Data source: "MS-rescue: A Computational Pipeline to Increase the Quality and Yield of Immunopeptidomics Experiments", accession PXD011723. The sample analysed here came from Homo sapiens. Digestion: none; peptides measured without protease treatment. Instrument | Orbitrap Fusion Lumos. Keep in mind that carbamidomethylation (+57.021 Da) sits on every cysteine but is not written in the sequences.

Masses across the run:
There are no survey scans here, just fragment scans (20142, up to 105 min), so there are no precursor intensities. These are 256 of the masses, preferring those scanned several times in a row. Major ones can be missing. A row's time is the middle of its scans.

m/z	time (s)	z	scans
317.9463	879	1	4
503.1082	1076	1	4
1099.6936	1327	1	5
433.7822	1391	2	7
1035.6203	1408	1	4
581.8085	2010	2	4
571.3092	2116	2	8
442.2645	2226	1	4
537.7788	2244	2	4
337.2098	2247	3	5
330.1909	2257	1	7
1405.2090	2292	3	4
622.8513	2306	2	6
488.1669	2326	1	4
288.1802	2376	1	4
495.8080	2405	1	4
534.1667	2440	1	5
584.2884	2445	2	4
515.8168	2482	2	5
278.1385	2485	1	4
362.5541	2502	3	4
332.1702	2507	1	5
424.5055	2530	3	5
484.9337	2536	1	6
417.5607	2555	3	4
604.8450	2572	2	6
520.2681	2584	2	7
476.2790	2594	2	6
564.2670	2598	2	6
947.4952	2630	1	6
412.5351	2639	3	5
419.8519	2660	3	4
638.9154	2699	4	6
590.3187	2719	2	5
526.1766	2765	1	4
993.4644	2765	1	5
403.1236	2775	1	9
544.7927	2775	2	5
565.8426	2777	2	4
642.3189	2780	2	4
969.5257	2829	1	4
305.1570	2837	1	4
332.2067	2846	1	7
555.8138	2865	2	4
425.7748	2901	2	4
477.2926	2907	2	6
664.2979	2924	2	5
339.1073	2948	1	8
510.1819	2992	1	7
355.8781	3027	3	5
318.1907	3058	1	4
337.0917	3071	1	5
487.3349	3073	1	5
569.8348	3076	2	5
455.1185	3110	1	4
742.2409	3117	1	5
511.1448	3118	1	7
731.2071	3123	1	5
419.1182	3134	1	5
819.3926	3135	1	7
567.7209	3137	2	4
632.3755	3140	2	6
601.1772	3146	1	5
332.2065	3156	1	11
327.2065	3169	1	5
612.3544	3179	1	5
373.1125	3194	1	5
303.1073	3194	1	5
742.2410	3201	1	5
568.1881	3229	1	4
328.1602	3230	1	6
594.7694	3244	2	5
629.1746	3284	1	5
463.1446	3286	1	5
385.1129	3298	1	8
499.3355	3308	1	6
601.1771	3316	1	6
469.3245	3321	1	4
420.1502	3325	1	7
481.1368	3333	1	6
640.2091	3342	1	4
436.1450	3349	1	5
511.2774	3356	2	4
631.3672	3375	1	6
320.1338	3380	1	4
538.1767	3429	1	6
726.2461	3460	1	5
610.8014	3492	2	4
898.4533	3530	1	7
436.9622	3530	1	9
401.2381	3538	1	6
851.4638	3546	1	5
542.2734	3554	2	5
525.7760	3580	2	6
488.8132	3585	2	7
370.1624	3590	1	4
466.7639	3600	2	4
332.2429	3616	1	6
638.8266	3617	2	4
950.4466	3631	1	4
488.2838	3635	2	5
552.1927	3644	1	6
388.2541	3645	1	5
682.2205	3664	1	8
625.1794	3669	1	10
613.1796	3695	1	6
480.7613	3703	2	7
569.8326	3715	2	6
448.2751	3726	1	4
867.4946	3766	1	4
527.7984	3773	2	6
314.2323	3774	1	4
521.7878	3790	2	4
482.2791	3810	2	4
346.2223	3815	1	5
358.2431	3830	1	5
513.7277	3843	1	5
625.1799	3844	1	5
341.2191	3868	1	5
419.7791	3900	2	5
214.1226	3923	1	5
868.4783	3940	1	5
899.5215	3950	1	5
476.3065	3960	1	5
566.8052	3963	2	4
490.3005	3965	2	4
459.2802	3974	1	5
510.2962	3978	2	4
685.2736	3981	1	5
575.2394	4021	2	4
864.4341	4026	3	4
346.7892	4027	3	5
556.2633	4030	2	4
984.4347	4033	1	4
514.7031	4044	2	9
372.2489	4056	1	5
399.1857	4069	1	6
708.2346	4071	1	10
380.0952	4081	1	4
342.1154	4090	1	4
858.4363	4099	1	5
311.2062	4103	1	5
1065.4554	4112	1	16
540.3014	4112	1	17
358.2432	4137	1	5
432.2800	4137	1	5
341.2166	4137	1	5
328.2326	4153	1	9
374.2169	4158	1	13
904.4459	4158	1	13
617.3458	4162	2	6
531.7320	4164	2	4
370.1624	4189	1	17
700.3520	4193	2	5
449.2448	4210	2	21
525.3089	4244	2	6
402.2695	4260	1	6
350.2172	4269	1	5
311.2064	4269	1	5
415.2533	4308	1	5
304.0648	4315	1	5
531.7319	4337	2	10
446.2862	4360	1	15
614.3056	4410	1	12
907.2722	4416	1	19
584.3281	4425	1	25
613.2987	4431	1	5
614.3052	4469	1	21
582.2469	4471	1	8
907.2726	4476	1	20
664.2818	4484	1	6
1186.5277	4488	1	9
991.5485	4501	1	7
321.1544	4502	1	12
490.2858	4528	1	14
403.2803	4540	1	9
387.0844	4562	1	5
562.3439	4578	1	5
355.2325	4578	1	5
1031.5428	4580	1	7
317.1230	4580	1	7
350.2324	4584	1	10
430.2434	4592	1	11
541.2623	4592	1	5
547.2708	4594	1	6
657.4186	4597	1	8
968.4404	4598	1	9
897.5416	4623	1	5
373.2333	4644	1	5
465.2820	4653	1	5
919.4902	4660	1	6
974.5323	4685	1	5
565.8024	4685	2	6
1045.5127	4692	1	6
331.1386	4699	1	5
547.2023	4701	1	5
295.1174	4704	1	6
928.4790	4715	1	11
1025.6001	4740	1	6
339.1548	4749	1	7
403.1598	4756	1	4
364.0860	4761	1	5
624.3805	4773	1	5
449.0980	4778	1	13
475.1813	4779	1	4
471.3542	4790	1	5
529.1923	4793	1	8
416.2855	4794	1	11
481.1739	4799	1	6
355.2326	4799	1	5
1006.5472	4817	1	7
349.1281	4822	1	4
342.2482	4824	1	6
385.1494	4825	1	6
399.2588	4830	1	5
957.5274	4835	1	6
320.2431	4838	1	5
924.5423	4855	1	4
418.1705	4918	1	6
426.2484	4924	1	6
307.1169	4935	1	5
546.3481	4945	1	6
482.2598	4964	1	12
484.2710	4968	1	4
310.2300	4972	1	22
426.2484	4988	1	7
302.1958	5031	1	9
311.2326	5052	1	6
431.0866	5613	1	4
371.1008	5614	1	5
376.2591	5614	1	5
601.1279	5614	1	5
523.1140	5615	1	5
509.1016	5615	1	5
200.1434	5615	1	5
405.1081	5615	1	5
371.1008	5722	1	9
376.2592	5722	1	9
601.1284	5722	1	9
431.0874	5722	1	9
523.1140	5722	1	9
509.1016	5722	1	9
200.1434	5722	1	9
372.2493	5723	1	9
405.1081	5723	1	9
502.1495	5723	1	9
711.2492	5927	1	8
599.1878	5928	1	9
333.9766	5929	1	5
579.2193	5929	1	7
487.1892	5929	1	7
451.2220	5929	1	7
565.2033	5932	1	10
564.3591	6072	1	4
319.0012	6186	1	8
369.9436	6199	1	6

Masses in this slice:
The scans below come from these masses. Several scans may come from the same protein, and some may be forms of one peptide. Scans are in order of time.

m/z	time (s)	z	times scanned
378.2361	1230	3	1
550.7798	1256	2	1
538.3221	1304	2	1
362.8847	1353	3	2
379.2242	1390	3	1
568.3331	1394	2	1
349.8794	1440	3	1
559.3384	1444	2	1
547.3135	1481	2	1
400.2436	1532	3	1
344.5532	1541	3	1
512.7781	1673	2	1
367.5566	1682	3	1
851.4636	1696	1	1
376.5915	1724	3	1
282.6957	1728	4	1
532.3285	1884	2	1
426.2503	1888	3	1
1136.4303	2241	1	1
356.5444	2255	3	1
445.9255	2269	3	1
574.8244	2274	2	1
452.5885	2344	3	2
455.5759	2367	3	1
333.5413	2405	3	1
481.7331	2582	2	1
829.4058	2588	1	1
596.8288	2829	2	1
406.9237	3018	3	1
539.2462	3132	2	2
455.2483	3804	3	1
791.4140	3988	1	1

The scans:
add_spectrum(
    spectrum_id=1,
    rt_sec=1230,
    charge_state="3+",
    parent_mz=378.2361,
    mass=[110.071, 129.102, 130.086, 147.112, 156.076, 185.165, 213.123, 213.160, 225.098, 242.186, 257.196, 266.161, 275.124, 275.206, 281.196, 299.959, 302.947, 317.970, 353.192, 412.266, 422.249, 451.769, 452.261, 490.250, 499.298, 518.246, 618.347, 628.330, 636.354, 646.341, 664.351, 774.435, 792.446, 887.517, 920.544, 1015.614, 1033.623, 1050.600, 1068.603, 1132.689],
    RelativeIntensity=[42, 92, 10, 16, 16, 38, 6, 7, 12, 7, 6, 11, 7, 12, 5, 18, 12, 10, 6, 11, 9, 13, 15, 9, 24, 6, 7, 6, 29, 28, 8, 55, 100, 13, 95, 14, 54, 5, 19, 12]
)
Likeliest peptide: VLKGVHSHKK
Reliability: confident, 99%
Ion assignments: Imm-H at 110.071 | y1-H2O at 129.102 | y1-NH3 at 130.086 | y1 at 147.112 | a2 at 185.165 | b2 at 213.160 | internal HS at 225.098 | internal LK at 242.186 | y2-H2O at 257.196 | internal HK at 266.161 | y2 at 275.206 | internal SHK at 353.192 | y3 at 412.266 | internal KGVH at 422.249 | y8-H2O++ at 451.769 | y8-NH3++ at 452.261 | internal HSHK at 490.250 | y4 at 499.298 | y5-H2O at 618.347 | y5 at 636.354 | y7-H2O at 774.435 | y7 at 792.446 | y8 at 920.544 | y9-H2O at 1015.614 | y9 at 1033.623 | precursor at 1132.689

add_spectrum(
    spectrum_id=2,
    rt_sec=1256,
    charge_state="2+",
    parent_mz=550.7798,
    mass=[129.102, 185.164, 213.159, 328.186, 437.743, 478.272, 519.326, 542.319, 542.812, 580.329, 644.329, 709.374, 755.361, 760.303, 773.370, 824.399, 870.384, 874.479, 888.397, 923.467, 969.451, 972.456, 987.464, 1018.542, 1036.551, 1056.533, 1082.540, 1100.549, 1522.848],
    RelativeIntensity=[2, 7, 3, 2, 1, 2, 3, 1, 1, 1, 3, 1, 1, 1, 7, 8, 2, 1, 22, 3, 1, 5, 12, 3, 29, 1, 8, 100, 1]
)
Likeliest peptide: IVDEGHRM[+15.9949]K
Reliability: confident, 99%
Ion assignments: y1-H2O at 129.102 | a2 at 185.164 | b2 at 213.159 | b3 at 328.186 | y5-CH4SO at 580.329 | y5 at 644.329 | y6-CH4SO at 709.374 | y6-H2O at 755.361 | y6 at 773.370 | y7-CH4SO at 824.399 | y7-H2O at 870.384 | y7 at 888.397 | y8-CH4SO at 923.467 | y8-H2O at 969.451 | y8 at 987.464 | precursor at 1100.549

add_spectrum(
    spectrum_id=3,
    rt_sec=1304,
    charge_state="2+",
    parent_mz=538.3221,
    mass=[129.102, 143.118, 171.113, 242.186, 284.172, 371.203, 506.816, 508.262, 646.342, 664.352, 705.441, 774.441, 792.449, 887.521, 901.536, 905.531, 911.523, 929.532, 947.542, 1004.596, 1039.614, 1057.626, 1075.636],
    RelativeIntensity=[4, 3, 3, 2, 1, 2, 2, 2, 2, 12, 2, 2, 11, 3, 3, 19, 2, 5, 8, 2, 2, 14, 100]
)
Likeliest peptide: AVLKGVHSHK
Reliability: confident, 99%
Ion assignments: y1-H2O at 129.102 | a2 at 143.118 | b2 at 171.113 | y2 at 284.172 | y3 at 371.203 | y4 at 508.262 | y6-H2O at 646.342 | y6 at 664.352 | b7 at 705.441 | y7-H2O at 774.441 | y7 at 792.449 | y8-H2O at 887.521 | a9 at 901.536 | y8 at 905.531 | b9-H2O at 911.523 | b9 at 929.532 | y9 at 1004.596 | precursor at 1075.636

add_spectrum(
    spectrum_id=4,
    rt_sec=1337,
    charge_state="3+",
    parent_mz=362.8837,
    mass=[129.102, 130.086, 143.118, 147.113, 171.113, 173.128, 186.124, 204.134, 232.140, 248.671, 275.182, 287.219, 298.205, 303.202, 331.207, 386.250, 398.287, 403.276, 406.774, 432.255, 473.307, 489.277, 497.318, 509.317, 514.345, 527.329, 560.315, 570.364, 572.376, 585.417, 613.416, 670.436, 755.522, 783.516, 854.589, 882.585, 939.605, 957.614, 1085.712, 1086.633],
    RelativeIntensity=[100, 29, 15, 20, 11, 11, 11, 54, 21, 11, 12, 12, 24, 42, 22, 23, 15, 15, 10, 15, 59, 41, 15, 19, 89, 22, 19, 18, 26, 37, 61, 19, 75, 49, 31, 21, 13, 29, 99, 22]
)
Likeliest peptide: RLKEAGTVGR
Reliability: probable, 90%
Ion assignments: y2 at 232.140 | y3 at 331.207 | b3 at 398.287 | y4 at 432.255 | y5 at 489.277 | b4-H2O at 509.317 | b4 at 527.329 | y6 at 560.315 | precursor at 1086.633
Likely interfering peptide: RTKKVGIVGK, charge 3, m/z 362.58; its peaks: y1 at 147.113 | y2 at 204.134 | y3 at 303.202 | b3 at 386.250 | y5 at 473.307 | b4 at 514.345 | y6 at 572.376 | b5 at 613.416 | b6 at 670.436 | b7 at 783.516 | b8 at 882.585 | b9 at 939.605

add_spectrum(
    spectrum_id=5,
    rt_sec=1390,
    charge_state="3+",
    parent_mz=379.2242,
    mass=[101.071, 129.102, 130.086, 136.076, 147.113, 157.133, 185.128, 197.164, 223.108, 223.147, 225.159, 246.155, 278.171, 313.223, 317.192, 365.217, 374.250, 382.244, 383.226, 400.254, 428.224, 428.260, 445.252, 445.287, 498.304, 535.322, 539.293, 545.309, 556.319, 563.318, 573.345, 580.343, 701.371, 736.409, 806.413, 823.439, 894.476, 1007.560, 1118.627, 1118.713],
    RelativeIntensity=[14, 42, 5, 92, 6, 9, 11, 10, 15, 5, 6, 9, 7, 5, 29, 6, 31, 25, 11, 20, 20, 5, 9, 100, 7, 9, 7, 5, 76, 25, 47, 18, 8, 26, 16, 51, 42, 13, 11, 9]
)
Likeliest peptide: KLASYQAARK
Reliability: confident, 99%
Ion assignments: Imm-Q at 101.071 | y1-H2O at 129.102 | y1-NH3 at 130.086 | Imm-Y at 136.076 | y1 at 147.113 | internal LA-CO at 157.133 | internal LA at 185.128 | y4++ at 223.147 | b2-NH3 at 225.159 | b3 at 313.223 | y3 at 374.250 | b4-H2O at 382.244 | b4-NH3 at 383.226 | b4 at 400.254 | y4-NH3 at 428.260 | y4 at 445.287 | a5 at 535.322 | b5-H2O at 545.309 | y5-NH3 at 556.319 | b5 at 563.318 | y5 at 573.345 | y6 at 736.409 | y7-NH3 at 806.413 | y7 at 823.439 | y8 at 894.476 | y9 at 1007.560

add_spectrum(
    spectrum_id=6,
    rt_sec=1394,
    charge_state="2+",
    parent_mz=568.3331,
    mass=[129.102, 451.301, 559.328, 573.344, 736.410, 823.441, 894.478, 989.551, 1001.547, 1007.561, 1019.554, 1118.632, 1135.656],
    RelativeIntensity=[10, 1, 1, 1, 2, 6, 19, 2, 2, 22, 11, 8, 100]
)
Same neutral mass as scan 5, in a different charge state and at about the same time. Shared peaks include that scan's y5, y6, y7, y8 and y9.
Likeliest peptide: KLASYQAARK
Reliability: confident, 99%
Ion assignments: y1-H2O at 129.102 | precursor-H2O++ at 559.328 | y5 at 573.344 | y6 at 736.410 | y7 at 823.441 | y8 at 894.478 | b9 at 989.551 | y9 at 1007.561 | precursor at 1135.656

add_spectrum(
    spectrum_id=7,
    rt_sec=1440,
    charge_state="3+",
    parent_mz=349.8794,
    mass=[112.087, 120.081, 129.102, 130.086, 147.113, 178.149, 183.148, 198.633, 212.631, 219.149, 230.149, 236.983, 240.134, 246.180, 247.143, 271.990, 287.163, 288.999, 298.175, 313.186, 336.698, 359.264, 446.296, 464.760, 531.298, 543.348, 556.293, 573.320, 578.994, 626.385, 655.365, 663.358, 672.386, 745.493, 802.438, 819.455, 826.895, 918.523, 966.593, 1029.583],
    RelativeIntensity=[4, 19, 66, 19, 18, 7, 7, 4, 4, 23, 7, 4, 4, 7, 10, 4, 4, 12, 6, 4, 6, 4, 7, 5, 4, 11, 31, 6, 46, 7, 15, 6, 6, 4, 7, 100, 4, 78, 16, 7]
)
Likeliest peptide: KTKM[+15.9949]PSLVK
Reliability: confident, 99%
Ion assignments: y1-H2O at 129.102 | y1-NH3 at 130.086 | y1 at 147.113 | b2 at 230.149 | y2 at 246.180 | y3 at 359.264 | y4 at 446.296 | y5 at 543.348 | y6-CH4SO at 626.385

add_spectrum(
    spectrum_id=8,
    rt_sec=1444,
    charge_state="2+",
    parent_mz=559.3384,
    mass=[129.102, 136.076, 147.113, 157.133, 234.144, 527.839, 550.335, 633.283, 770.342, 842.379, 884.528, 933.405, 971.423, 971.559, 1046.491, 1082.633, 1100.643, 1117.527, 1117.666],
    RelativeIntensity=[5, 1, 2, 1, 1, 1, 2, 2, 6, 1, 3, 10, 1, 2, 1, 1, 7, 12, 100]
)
Likeliest peptide: KVRVSSLNSK
Reliability: possible, 60%
Ion assignments: y1-H2O at 129.102 | y1 at 147.113 | y2 at 234.144 | precursor-H2O++ at 550.335 | b8 at 884.528 | b9 at 971.559 | precursor at 1117.666

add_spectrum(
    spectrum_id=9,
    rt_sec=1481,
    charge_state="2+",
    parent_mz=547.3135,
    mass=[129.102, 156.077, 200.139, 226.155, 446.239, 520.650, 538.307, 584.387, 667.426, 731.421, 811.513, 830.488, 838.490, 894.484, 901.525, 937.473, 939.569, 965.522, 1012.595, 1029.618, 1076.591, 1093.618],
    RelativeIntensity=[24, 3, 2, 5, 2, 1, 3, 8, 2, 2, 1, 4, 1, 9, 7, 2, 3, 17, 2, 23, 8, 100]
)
Likeliest peptide: KAYM[+15.9949]PLRAK
Reliability: confident, 99%
Ion assignments: y1-H2O at 129.102 | b2 at 200.139 | b4-CH4SO at 446.239 | precursor-H2O++ at 538.307 | y5 at 584.387 | y6-CH4SO at 667.426 | y6 at 731.421 | y7-CH4SO at 830.488 | y7 at 894.484 | y8-CH4SO at 901.525 | y8 at 965.522 | precursor at 1093.618

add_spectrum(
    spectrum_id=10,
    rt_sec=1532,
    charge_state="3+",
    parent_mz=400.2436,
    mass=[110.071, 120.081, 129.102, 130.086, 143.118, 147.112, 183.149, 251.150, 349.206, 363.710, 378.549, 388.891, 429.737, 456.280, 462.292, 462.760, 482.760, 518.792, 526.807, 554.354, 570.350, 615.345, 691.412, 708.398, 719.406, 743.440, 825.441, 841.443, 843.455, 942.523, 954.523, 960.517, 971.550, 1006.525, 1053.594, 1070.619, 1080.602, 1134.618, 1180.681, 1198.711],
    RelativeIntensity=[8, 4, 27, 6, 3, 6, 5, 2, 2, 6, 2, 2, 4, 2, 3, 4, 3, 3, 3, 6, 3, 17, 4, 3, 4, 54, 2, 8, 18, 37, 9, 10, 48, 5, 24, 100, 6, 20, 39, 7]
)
Likeliest peptide: KVLDHFRRK
Reliability: confident, 99%
Ion assignments: Imm-H at 110.071 | Imm-F at 120.081 | y1-H2O at 129.102 | y1-NH3 at 130.086 | y1 at 147.112 | y5-NH3++ at 363.710 | y6++ at 429.737 | b4 at 456.280 | b8++ at 526.807 | y5 at 743.440 | y6-NH3 at 841.443 | y7-NH3 at 954.523 | y7 at 971.550 | y8-NH3 at 1053.594 | y8 at 1070.619 | precursor at 1198.711

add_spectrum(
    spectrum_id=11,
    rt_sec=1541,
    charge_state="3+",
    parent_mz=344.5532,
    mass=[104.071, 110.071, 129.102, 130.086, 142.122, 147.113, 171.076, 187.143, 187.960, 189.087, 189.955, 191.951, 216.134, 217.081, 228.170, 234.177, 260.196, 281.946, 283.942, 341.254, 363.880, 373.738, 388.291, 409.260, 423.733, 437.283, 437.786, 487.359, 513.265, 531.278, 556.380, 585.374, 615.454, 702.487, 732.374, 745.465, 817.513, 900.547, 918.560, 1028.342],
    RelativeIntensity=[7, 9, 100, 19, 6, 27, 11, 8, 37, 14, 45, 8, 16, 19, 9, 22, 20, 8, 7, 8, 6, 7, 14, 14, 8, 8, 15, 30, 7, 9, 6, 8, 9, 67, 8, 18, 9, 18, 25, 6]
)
Likeliest peptide: ITDSKVKLK
Reliability: confident, 99%
Ion assignments: y1-H2O at 129.102 | y1-NH3 at 130.086 | y1 at 147.113 | a2 at 187.143 | y2 at 260.196 | internal VKL at 341.254 | y3 at 388.291 | y7++ at 409.260 | y4 at 487.359 | y5 at 615.454 | y6 at 702.487 | y7 at 817.513 | y8-H2O at 900.547 | y8 at 918.560

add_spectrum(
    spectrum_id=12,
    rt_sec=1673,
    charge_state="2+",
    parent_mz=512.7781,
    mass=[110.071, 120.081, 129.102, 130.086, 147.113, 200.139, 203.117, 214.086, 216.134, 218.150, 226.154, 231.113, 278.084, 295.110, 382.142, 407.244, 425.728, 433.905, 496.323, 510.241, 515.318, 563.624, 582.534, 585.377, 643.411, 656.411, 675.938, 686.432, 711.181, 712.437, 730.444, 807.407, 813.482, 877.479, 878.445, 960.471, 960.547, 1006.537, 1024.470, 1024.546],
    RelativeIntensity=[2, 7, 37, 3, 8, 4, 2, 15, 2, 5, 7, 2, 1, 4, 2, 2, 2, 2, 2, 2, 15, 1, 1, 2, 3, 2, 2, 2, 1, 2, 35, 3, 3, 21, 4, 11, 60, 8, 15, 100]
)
Likeliest peptide: FM[+15.9949]SKPSIAK
Reliability: confident, 99%
Ion assignments: Imm-F at 120.081 | y1-H2O at 129.102 | y1-NH3 at 130.086 | y1 at 147.113 | y2-H2O at 200.139 | y2 at 218.150 | b2-CH4SO at 231.113 | b2 at 295.110 | b3 at 382.142 | b4 at 510.241 | y5 at 515.318 | y6 at 643.411 | y7-H2O at 712.437 | y7 at 730.444 | b7 at 807.407 | y8-CH4SO at 813.482 | y8 at 877.479 | b8 at 878.445 | precursor at 1024.546

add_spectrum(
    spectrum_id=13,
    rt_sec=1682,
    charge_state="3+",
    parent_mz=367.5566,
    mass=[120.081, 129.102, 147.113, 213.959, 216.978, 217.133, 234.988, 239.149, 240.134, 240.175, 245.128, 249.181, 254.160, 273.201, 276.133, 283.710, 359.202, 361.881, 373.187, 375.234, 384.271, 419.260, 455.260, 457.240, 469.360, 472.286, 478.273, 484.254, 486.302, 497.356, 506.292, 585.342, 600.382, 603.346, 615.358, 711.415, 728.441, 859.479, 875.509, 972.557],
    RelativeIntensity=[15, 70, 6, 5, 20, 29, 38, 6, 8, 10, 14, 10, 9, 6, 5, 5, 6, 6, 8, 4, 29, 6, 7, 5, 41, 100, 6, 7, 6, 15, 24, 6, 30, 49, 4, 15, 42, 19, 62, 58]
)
Likeliest peptide: KPFQKPRSL
Reliability: confident, 99%
Ion assignments: Imm-F at 120.081 | internal PF-CO at 217.133 | internal PF at 245.128 | internal PR at 254.160 | internal FQ at 276.133 | precursor-NH3+++ at 361.881 | internal PFQ at 373.187 | y3 at 375.234 | y4-NH3 at 455.260 | y4 at 472.286 | y8-NH3++ at 478.273 | b4-NH3 at 484.254 | y5 at 600.382 | y6-NH3 at 711.415 | y6 at 728.441 | y7 at 875.509 | y8 at 972.557
Likely interfering peptide: RVKLPSGSKK, charge 3, m/z 367.24; its peaks: y1 at 147.113 | b3 at 384.271 | y4 at 419.260 | b4 at 497.356 | y5 at 506.292 | y6 at 603.346

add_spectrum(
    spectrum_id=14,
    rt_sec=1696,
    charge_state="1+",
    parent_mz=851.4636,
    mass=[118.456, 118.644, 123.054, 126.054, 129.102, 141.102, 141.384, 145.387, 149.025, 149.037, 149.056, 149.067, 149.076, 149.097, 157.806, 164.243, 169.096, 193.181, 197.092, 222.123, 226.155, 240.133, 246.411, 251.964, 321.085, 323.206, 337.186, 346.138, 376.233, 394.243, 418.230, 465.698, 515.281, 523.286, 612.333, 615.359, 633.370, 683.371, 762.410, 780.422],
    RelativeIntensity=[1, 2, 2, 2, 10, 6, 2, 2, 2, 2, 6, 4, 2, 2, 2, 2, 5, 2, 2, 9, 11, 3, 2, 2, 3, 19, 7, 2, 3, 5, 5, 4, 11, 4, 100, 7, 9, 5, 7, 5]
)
Likeliest peptide: APAPPKAEA
Reliability: confident, 99%
Ion assignments: a2 at 141.102 | b2 at 169.096 | internal PK at 226.155 | b3 at 240.133 | internal PPK at 323.206 | b4 at 337.186 | internal APPK at 394.243 | y4 at 418.230 | y5 at 515.281 | internal PPKAE at 523.286 | y6 at 612.333 | b7-H2O at 615.359 | b7 at 633.370 | y7 at 683.371 | b8 at 762.410 | y8 at 780.422

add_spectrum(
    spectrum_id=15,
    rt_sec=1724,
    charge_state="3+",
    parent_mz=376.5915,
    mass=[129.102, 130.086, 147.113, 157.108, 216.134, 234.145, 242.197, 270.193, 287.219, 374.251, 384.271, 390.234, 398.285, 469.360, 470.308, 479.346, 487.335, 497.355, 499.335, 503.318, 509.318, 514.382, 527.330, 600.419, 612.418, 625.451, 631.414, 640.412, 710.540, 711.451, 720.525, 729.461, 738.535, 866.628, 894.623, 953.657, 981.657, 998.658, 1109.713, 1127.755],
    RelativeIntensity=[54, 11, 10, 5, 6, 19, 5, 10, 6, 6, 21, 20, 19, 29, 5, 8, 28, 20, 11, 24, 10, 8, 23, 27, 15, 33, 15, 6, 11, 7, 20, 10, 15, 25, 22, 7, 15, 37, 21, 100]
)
Likeliest peptide: RVKIKLGVSK
Reliability: confident, 99%
Ion assignments: y1-H2O at 129.102 | y1-NH3 at 130.086 | y1 at 147.113 | y2-H2O at 216.134 | y2 at 234.145 | b3 at 384.271 | y4 at 390.234 | b7++ at 398.285 | a4 at 469.360 | b4-H2O at 479.346 | b4 at 497.355 | y5 at 503.318 | b5 at 625.451 | y6 at 631.414 | a6 at 710.540 | b6-H2O at 720.525 | b6 at 738.535 | a8 at 866.628 | b8 at 894.623 | y9-H2O at 953.657 | b9 at 981.657 | precursor at 1127.755

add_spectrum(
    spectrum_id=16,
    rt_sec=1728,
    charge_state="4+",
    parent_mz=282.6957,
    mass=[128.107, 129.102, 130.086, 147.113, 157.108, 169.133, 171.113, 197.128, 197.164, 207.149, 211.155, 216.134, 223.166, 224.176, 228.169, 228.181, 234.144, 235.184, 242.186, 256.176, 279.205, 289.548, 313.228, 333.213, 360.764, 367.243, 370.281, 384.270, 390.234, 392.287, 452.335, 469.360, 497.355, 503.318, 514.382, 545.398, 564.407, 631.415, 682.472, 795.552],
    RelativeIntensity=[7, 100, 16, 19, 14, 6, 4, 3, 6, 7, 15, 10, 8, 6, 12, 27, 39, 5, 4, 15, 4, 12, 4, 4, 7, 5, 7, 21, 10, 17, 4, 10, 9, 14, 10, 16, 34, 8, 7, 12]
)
Same neutral mass as scan 15, in a different charge state and at about the same time. The peaks in common include scan 15's b3, b4, y1, y2, y4, y5 and y6.
Likeliest peptide: RVKIKLGVSK
Reliability: confident, 99%
Ion assignments: y1-H2O at 129.102 | y1-NH3 at 130.086 | y1 at 147.113 | internal LG at 171.113 | y2-H2O at 216.134 | internal VK at 228.169 | a2 at 228.181 | y2 at 234.144 | internal KI at 242.186 | b2 at 256.176 | b5++ at 313.228 | y3 at 333.213 | b6-H2O++ at 360.764 | b3-NH3 at 367.243 | internal KIK at 370.281 | b3 at 384.270 | y4 at 390.234 | a4 at 469.360 | b4 at 497.355 | y5 at 503.318 | y6 at 631.415 | b7 at 795.552

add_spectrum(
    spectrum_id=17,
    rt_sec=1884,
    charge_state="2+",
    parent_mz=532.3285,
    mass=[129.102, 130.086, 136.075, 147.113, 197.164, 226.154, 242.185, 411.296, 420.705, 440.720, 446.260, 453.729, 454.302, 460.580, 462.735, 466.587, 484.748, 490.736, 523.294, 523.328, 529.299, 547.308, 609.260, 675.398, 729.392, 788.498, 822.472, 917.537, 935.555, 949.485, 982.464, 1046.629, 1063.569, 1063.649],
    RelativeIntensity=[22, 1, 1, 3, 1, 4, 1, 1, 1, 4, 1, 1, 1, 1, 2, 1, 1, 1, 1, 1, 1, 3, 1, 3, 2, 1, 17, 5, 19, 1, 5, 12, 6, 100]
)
Likeliest peptide: KLFKLASEK
Reliability: confident, 99%
Ion assignments: y1-H2O at 129.102 | y1-NH3 at 130.086 | y1 at 147.113 | b2 at 242.185 | precursor-H2O++ at 523.328 | y5-H2O at 529.299 | y5 at 547.308 | y6 at 675.398 | b7 at 788.498 | y7 at 822.472 | b8 at 917.537 | y8 at 935.555 | precursor at 1063.649

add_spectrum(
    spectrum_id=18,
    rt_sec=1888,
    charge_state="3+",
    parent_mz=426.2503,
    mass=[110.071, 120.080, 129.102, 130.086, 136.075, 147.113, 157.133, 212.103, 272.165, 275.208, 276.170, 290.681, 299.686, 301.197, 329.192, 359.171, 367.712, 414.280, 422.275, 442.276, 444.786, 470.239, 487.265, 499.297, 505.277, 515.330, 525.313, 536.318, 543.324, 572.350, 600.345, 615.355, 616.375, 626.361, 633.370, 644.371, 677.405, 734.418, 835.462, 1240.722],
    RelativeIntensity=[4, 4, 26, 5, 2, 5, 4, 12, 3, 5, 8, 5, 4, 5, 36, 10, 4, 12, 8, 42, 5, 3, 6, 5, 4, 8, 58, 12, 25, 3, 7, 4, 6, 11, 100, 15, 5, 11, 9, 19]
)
Likeliest peptide: RTAITTPNFKK
Reliability: confident, 99%
Ion assignments: Imm-F at 120.080 | y1-H2O at 129.102 | y1-NH3 at 130.086 | y1 at 147.113 | internal PN at 212.103 | b5++ at 272.165 | y2 at 275.208 | internal FK at 276.170 | a3 at 301.197 | b3 at 329.192 | internal PNF at 359.171 | y6++ at 367.712 | a4 at 414.280 | y3 at 422.275 | b4 at 442.276 | internal PNFK at 487.265 | a5 at 515.330 | b5-H2O at 525.313 | y4 at 536.318 | b5 at 543.324 | a6 at 616.375 | b6-H2O at 626.361 | y5 at 633.370 | b6 at 644.371 | y6 at 734.418 | y7 at 835.462

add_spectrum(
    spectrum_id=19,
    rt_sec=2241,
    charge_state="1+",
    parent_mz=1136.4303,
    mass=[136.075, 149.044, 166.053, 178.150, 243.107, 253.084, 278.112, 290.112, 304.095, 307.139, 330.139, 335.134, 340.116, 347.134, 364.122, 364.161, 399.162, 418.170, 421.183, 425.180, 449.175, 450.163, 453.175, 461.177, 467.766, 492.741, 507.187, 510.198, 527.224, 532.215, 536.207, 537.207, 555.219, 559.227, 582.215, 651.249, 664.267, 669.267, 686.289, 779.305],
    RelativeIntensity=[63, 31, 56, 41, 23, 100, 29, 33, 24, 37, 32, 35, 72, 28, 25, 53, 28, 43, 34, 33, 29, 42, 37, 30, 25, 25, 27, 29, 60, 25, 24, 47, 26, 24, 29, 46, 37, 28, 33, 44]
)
Likeliest peptide: GYGGGYGGQSSM[+15.9949]
Reliability: confident, 99%
Ion assignments: Imm-Y at 136.075 | y1 at 166.053 | internal GGQ at 243.107 | y2 at 253.084 | b3 at 278.112 | a4 at 307.139 | internal GGQS at 330.139 | b4 at 335.134 | y3 at 340.116 | y4-H2O at 450.163 | a6 at 527.224 | b6-H2O at 537.207 | b6 at 555.219 | y6 at 582.215 | b8-H2O at 651.249 | b8 at 669.267 | b9-H2O at 779.305

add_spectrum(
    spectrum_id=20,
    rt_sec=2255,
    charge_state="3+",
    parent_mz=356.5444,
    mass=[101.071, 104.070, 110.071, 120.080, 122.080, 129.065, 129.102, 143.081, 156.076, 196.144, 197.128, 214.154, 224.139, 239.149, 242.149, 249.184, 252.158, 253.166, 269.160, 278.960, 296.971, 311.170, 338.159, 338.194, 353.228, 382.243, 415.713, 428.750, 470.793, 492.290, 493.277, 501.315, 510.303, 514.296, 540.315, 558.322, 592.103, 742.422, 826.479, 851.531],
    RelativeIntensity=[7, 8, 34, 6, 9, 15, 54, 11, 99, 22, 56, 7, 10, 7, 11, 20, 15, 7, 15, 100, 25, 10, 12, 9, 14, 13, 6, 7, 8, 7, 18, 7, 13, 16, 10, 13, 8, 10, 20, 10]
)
Likeliest peptide: QISTKQLLH
Reliability: confident, 99%
Ion assignments: a1 at 101.071 | Imm-H at 110.071 | y1 at 156.076 | a2 at 214.154 | b2-H2O at 224.139 | b2 at 242.149 | y2 at 269.160 | b3-H2O at 311.170 | y3 at 382.243 | y4-H2O at 492.290 | y4-NH3 at 493.277 | y4 at 510.303 | b5-H2O at 540.315 | b5 at 558.322 | y7 at 826.479

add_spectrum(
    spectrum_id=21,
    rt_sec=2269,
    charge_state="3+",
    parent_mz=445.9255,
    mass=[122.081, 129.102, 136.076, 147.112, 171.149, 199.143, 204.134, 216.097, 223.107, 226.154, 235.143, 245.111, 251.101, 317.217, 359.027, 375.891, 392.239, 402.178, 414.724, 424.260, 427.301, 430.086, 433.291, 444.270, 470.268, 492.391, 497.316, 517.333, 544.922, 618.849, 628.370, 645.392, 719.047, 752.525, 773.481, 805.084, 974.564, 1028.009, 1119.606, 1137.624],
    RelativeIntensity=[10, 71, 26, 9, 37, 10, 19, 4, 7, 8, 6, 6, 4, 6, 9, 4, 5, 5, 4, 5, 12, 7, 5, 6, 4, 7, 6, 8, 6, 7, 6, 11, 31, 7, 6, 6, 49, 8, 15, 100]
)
Likeliest peptide: VVYSNKQSLLGK
Reliability: confident, 99%
Ion assignments: y1-H2O at 129.102 | Imm-Y at 136.076 | y1 at 147.112 | a2 at 171.149 | b2 at 199.143 | y2 at 204.134 | internal QS at 216.097 | internal YS-CO at 223.107 | internal YS at 251.101 | y3 at 317.217 | y8++ at 444.270 | y5 at 517.333 | y11++ at 618.849 | y6-NH3 at 628.370 | y6 at 645.392 | y7 at 773.481 | y9 at 974.564 | y10-H2O at 1119.606 | y10 at 1137.624

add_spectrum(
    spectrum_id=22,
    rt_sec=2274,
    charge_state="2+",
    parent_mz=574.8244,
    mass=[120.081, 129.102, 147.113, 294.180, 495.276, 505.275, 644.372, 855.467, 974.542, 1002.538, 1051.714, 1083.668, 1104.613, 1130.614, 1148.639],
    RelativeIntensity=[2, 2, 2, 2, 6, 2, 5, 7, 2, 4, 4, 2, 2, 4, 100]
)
Against scan 18, the neutral mass is about 128.09 Da lighter. Shared peaks include scan 18's b6 and y1. Moved by the same mass: scan 18's y3 to 294.180 (y2 here), y5 to 505.275 (y4 here).
Likeliest peptide: RTAITTPNFK
Reliability: probable, 90%
Ion assignments: Imm-F at 120.081 | y1-H2O at 129.102 | y1 at 147.113 | y2 at 294.180 | y4 at 505.275 | b6 at 644.372 | b8 at 855.467 | a9 at 974.542 | b9 at 1002.538 | precursor at 1148.639

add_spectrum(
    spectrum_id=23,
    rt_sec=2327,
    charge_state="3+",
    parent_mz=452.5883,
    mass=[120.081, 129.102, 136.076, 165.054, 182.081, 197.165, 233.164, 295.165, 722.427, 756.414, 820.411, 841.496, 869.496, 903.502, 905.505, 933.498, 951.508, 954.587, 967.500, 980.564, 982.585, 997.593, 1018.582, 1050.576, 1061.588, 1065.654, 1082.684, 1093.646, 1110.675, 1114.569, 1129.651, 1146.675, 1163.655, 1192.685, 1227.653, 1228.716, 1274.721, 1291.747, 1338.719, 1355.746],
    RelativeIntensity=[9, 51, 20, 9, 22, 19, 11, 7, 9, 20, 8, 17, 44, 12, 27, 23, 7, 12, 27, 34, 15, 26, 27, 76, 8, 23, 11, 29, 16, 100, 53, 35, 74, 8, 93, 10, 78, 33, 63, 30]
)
Likeliest peptide: KIFSGRKPM[+15.9949]LY
Reliability: confident, 99%
Ion assignments: Imm-F at 120.081 | Imm-Y at 136.076 | y1 at 182.081 | y2 at 295.165 | y8-CH4SO at 903.502 | y8 at 967.500 | b9-CH4SO at 997.593 | y9-CH4SO at 1050.576 | b9 at 1061.588 | b10-CH4SO at 1110.675 | y9 at 1114.569 | y10-CH4SO at 1163.655 | y10 at 1227.653 | precursor at 1355.746

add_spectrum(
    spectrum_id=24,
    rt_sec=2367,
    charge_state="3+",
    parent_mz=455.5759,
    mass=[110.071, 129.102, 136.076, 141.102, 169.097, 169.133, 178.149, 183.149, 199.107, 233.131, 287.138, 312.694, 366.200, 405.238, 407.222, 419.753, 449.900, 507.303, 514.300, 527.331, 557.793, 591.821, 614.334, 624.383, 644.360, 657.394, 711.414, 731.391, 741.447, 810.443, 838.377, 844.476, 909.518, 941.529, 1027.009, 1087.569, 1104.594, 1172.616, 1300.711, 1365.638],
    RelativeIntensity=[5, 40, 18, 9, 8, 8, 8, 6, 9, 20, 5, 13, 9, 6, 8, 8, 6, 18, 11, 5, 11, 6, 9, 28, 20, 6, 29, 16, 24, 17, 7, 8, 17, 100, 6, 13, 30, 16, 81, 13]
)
Likeliest peptide: M[+15.9949]LYPLSHGFRK
Reliability: confident, 99%
Ion assignments: Imm-H at 110.071 | y1-H2O at 129.102 | Imm-Y at 136.076 | a2 at 233.131 | y6++ at 366.200 | precursor-NH3+++ at 449.900 | y4 at 507.303 | y5 at 644.360 | y6 at 731.391 | y7 at 844.476 | y8 at 941.529 | y9-NH3 at 1087.569 | y9 at 1104.594

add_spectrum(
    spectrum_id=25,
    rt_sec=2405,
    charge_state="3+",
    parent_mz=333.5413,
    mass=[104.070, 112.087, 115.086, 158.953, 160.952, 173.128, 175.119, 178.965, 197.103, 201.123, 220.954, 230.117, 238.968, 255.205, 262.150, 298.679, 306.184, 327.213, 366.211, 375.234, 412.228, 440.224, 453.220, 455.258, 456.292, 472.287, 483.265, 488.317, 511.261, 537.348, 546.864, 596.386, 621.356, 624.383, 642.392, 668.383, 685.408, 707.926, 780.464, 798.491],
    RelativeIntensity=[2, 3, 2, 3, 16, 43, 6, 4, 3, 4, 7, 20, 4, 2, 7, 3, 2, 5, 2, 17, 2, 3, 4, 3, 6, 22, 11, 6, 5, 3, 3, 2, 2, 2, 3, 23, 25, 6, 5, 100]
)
Likeliest peptide: SLLGRPLSR
Reliability: confident, 99%
Ion assignments: Imm-R-NH3 at 112.087 | a2 at 173.128 | y1 at 175.119 | b2 at 201.123 | y2 at 262.150 | y5-NH3++ at 306.184 | internal LGR at 327.213 | y3 at 375.234 | y4-NH3 at 455.258 | y8++ at 456.292 | y4 at 472.287 | a6 at 596.386 | b6 at 624.383 | y6-NH3 at 668.383 | y6 at 685.408 | y7 at 798.491

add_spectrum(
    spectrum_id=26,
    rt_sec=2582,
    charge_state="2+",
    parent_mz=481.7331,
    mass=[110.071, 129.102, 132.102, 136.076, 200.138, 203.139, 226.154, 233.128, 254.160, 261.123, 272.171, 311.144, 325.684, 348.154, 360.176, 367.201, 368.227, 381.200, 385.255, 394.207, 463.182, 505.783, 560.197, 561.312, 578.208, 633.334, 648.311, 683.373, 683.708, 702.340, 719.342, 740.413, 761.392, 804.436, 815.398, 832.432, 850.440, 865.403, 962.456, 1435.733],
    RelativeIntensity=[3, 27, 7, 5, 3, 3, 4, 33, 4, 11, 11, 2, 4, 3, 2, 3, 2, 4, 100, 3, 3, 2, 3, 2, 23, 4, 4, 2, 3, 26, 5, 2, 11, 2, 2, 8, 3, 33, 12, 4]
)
Likeliest peptide: PYSDDPRL
Reliability: confident, 99%
Ion assignments: y1 at 132.102 | Imm-Y at 136.076 | a2 at 233.128 | internal PR at 254.160 | b2 at 261.123 | b3 at 348.154 | y3-NH3 at 368.227 | y3 at 385.255 | b4 at 463.182 | b5-H2O at 560.197 | b5 at 578.208 | y6 at 702.340 | y7 at 865.403 | precursor at 962.456

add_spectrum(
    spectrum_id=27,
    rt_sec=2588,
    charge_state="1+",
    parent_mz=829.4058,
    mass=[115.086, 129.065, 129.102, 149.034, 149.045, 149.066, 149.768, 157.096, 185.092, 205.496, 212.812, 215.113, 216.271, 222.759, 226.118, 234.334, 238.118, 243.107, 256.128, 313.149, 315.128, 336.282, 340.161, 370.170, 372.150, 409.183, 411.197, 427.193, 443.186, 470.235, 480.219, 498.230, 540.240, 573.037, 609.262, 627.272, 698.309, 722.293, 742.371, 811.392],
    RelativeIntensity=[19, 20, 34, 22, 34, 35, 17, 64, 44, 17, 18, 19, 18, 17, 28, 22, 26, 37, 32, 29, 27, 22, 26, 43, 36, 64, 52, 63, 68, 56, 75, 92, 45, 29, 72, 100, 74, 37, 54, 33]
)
Likeliest peptide: SPAGGGAEAL
Reliability: confident, 99%
Ion assignments: internal AG at 129.065 | a2 at 157.096 | b2 at 185.092 | internal PAG at 226.118 | internal AGGG at 243.107 | b3 at 256.128 | b4 at 313.149 | internal GGAE at 315.128 | internal PAGGG at 340.161 | b5 at 370.170 | b6-H2O at 409.183 | internal PAGGGA at 411.197 | b6 at 427.193 | a7 at 470.235 | b7-H2O at 480.219 | b7 at 498.230 | b8-H2O at 609.262 | b8 at 627.272 | b9 at 698.309 | y9 at 742.371 | precursor-H2O at 811.392

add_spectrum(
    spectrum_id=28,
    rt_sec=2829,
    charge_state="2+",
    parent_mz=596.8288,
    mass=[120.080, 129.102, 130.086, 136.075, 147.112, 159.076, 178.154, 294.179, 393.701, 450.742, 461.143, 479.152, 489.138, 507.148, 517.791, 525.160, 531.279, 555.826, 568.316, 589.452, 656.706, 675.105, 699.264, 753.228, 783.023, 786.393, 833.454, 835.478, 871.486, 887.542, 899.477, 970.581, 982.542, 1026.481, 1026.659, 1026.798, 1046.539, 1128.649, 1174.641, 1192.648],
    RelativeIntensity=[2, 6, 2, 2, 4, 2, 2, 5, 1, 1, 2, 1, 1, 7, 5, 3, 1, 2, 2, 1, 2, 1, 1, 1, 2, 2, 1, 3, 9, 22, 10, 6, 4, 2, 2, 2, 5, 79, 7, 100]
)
Likeliest peptide: GTM[+15.9949]PLRNIFK
Reliability: confident, 99%
Ion assignments: Imm-F at 120.080 | y1-H2O at 129.102 | y1-NH3 at 130.086 | y1 at 147.112 | b2 at 159.076 | y2 at 294.179 | b7++ at 393.701 | y8++ at 517.791 | y9++ at 568.316 | b7 at 786.393 | b8-CH4SO at 835.478 | y7 at 887.542 | b8 at 899.477 | y8-CH4SO at 970.581 | b9-CH4SO at 982.542 | b9 at 1046.539 | precursor at 1192.648

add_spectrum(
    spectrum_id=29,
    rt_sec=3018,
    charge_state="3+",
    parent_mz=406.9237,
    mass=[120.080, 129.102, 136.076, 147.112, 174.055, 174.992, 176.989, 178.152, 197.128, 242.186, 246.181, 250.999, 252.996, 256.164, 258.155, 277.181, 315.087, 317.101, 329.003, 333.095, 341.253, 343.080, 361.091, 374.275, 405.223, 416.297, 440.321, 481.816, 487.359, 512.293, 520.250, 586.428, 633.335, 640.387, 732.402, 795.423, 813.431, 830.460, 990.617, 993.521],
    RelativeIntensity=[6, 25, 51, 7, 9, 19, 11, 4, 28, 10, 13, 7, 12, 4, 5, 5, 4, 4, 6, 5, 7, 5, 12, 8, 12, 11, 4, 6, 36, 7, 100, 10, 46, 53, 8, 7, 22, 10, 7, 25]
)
Likeliest peptide: RTFDLVLKVK
Reliability: confident, 99%
Ion assignments: Imm-F at 120.080 | y1-H2O at 129.102 | y1 at 147.112 | y2 at 246.181 | b2 at 258.155 | internal VLK at 341.253 | y3 at 374.275 | b3 at 405.223 | internal VLKV at 440.321 | y4 at 487.359 | b4 at 520.250 | y5 at 586.428 | b5 at 633.335 | b6 at 732.402

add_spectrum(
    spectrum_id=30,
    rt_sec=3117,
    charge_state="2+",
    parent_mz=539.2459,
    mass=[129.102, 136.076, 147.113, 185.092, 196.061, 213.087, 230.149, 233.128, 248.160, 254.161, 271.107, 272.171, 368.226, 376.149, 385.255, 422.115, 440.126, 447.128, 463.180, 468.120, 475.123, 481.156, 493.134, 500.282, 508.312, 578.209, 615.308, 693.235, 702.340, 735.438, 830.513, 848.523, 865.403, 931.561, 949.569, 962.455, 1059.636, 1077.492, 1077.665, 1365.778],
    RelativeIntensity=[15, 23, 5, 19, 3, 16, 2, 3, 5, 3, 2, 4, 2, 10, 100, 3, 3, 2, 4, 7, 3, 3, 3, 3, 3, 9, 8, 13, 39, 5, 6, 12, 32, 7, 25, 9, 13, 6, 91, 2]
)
Against scan 26, this peptide measures about 115.03 Da heavier. Shared peaks include that scan's y3, y6 and y7. Moved by the same mass: scan 26's b2 to 376.149 (b3 here), b3 to 463.180 (b4 here), b4 to 578.209 (b5 here), b5 to 693.235 (b6 here).
Likeliest peptide: DPYSDDPRL
Reliability: confident, 99%
Ion assignments: Imm-Y at 136.076 | a2 at 185.092 | b2 at 213.087 | internal PR at 254.161 | y3-NH3 at 368.226 | b3 at 376.149 | y3 at 385.255 | b4 at 463.180 | internal YSDD at 481.156 | y4 at 500.282 | b5 at 578.209 | y5 at 615.308 | b6 at 693.235 | y6 at 702.340 | y7 at 865.403 | y8 at 962.455
Likely interfering peptide: KTLNIFLTK, charge 2, m/z 539.34; its peaks: y1 at 147.113 | b2 at 230.149 | y2 at 248.160 | y4 at 508.312 | y6 at 735.438 | b7 at 830.513 | y7 at 848.523 | b8 at 931.561 | y8 at 949.569

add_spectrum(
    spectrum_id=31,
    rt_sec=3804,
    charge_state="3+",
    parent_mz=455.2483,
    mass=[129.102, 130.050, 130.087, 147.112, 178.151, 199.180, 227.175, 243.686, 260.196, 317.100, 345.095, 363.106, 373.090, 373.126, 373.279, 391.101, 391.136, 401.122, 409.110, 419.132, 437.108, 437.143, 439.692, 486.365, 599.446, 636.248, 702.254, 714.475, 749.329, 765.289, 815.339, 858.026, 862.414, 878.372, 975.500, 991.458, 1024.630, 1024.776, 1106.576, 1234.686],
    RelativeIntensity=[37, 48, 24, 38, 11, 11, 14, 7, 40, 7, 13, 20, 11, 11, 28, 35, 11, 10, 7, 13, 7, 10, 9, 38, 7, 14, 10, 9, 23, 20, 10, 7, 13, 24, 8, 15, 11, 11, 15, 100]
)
Likeliest peptide: EVEDLYELLKL
Reliability: probable, 90%
Ion assignments: y4++ at 243.686 | y2 at 260.196 | y3 at 373.279 | y4 at 486.365 | b6 at 749.329 | b7 at 878.372 | b8 at 991.458 | y10 at 1234.686

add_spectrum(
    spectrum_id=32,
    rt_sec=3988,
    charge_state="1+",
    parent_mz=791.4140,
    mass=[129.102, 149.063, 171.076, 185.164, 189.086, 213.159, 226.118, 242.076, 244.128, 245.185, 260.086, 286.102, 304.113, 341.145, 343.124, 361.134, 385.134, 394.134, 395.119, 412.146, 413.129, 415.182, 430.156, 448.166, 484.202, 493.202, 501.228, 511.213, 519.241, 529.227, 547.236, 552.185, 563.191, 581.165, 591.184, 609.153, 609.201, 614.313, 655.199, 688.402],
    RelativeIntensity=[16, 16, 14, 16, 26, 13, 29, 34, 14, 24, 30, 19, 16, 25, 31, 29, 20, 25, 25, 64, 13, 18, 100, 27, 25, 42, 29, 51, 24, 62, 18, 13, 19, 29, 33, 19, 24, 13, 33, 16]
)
Likeliest peptide: STDGSVLL
Reliability: probable, 90%
Ion assignments: b2 at 189.086 | internal GSV-H2O at 226.118 | internal DGS-H2O at 242.076 | internal GSV at 244.128 | y2 at 245.185 | internal DGS at 260.086 | b3 at 304.113 | b4-H2O at 343.124 | b4 at 361.134 | b5-H2O at 430.156 | b5 at 448.166 | a6 at 519.241 | b6-H2O at 529.227 | b6 at 547.236

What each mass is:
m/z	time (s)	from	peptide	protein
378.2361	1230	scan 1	VLKGVHSHKK	RPL23A
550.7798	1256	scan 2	IVDEGHRM[+15.9949]K	SMARCA4 (or a close relative)
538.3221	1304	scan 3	AVLKGVHSHK	RPL23A
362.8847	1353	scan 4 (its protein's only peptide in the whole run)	RLKEAGTVGR	FN3KRP (rests on one peptide)
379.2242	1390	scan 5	KLASYQAARK	MYC
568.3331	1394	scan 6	KLASYQAARK	MYC
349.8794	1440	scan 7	KTKM[+15.9949]PSLVK	FNBP4
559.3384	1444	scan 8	KVRVSSLNSK (uncertain)	RECQL5, if the peptide is right
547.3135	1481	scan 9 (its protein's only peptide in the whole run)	KAYM[+15.9949]PLRAK	PHF19 (rests on one peptide)
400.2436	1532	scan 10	KVLDHFRRK	SMC3
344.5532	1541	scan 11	ITDSKVKLK	ARIH1
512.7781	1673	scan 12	FM[+15.9949]SKPSIAK	SRGAP2 (or a close relative)
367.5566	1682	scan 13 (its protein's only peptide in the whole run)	KPFQKPRSL	STOX1 (rests on one peptide)
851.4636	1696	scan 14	APAPPKAEA	RPL23A
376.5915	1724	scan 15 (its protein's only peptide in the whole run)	RVKIKLGVSK	SETD3 (rests on one peptide)
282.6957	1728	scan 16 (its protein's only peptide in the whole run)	RVKIKLGVSK	SETD3 (rests on one peptide)
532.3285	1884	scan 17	KLFKLASEK	CPT1A
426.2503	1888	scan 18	RTAITTPNFKK	NUSAP1
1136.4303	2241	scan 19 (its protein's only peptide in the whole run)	GYGGGYGGQSSM[+15.9949]	HNRNPH1 (or a close relative) (rests on one peptide)
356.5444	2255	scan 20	QISTKQLLH	FAT1
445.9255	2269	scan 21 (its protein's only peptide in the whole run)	VVYSNKQSLLGK	ELAPOR2 (rests on one peptide)
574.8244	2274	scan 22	RTAITTPNFK	NUSAP1
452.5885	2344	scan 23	KIFSGRKPM[+15.9949]LY	CPT1A
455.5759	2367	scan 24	M[+15.9949]LYPLSHGFRK	OGT
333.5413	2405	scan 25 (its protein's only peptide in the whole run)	SLLGRPLSR	PEX1 (rests on one peptide)
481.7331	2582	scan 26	PYSDDPRL	LLGL1 (or a close relative)
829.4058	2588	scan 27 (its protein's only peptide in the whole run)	SPAGGGAEAL	TRIM28 (rests on one peptide)
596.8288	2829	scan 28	GTM[+15.9949]PLRNIFK	TECR
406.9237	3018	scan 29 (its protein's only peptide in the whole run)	RTFDLVLKVK	DENND1B (rests on one peptide)
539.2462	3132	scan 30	DPYSDDPRL	LLGL1 (or a close relative)
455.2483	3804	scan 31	EVEDLYELLKL	DPH6
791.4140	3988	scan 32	STDGSVLL	WDR18

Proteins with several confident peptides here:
- Scans 1, 3 and 14: 3 peptides of Large ribosomal subunit protein uL23 (RPL23A, P62750). These scans cover residues 9-17 and 27-37 of its 156 residues.
- Scans 17 and 23: 2 peptides of Carnitine O-palmitoyltransferase 1, liver isoform (CPT1A, P50416). These scans cover residues 155-165 and 631-639 of its 773 residues.
- Scans 18 and 22: 2 peptides of Nucleolar and spindle-associated protein 1 (NUSAP1, Q9BXS6). These scans cover residues 177-187 of its 441 residues.
- Scans 26 and 30: 2 peptides of Lethal(2) giant larvae protein homolog 1 (LLGL1, Q15334). These scans cover residues 507-515 of its 1064 residues. Each could also come from a close relative.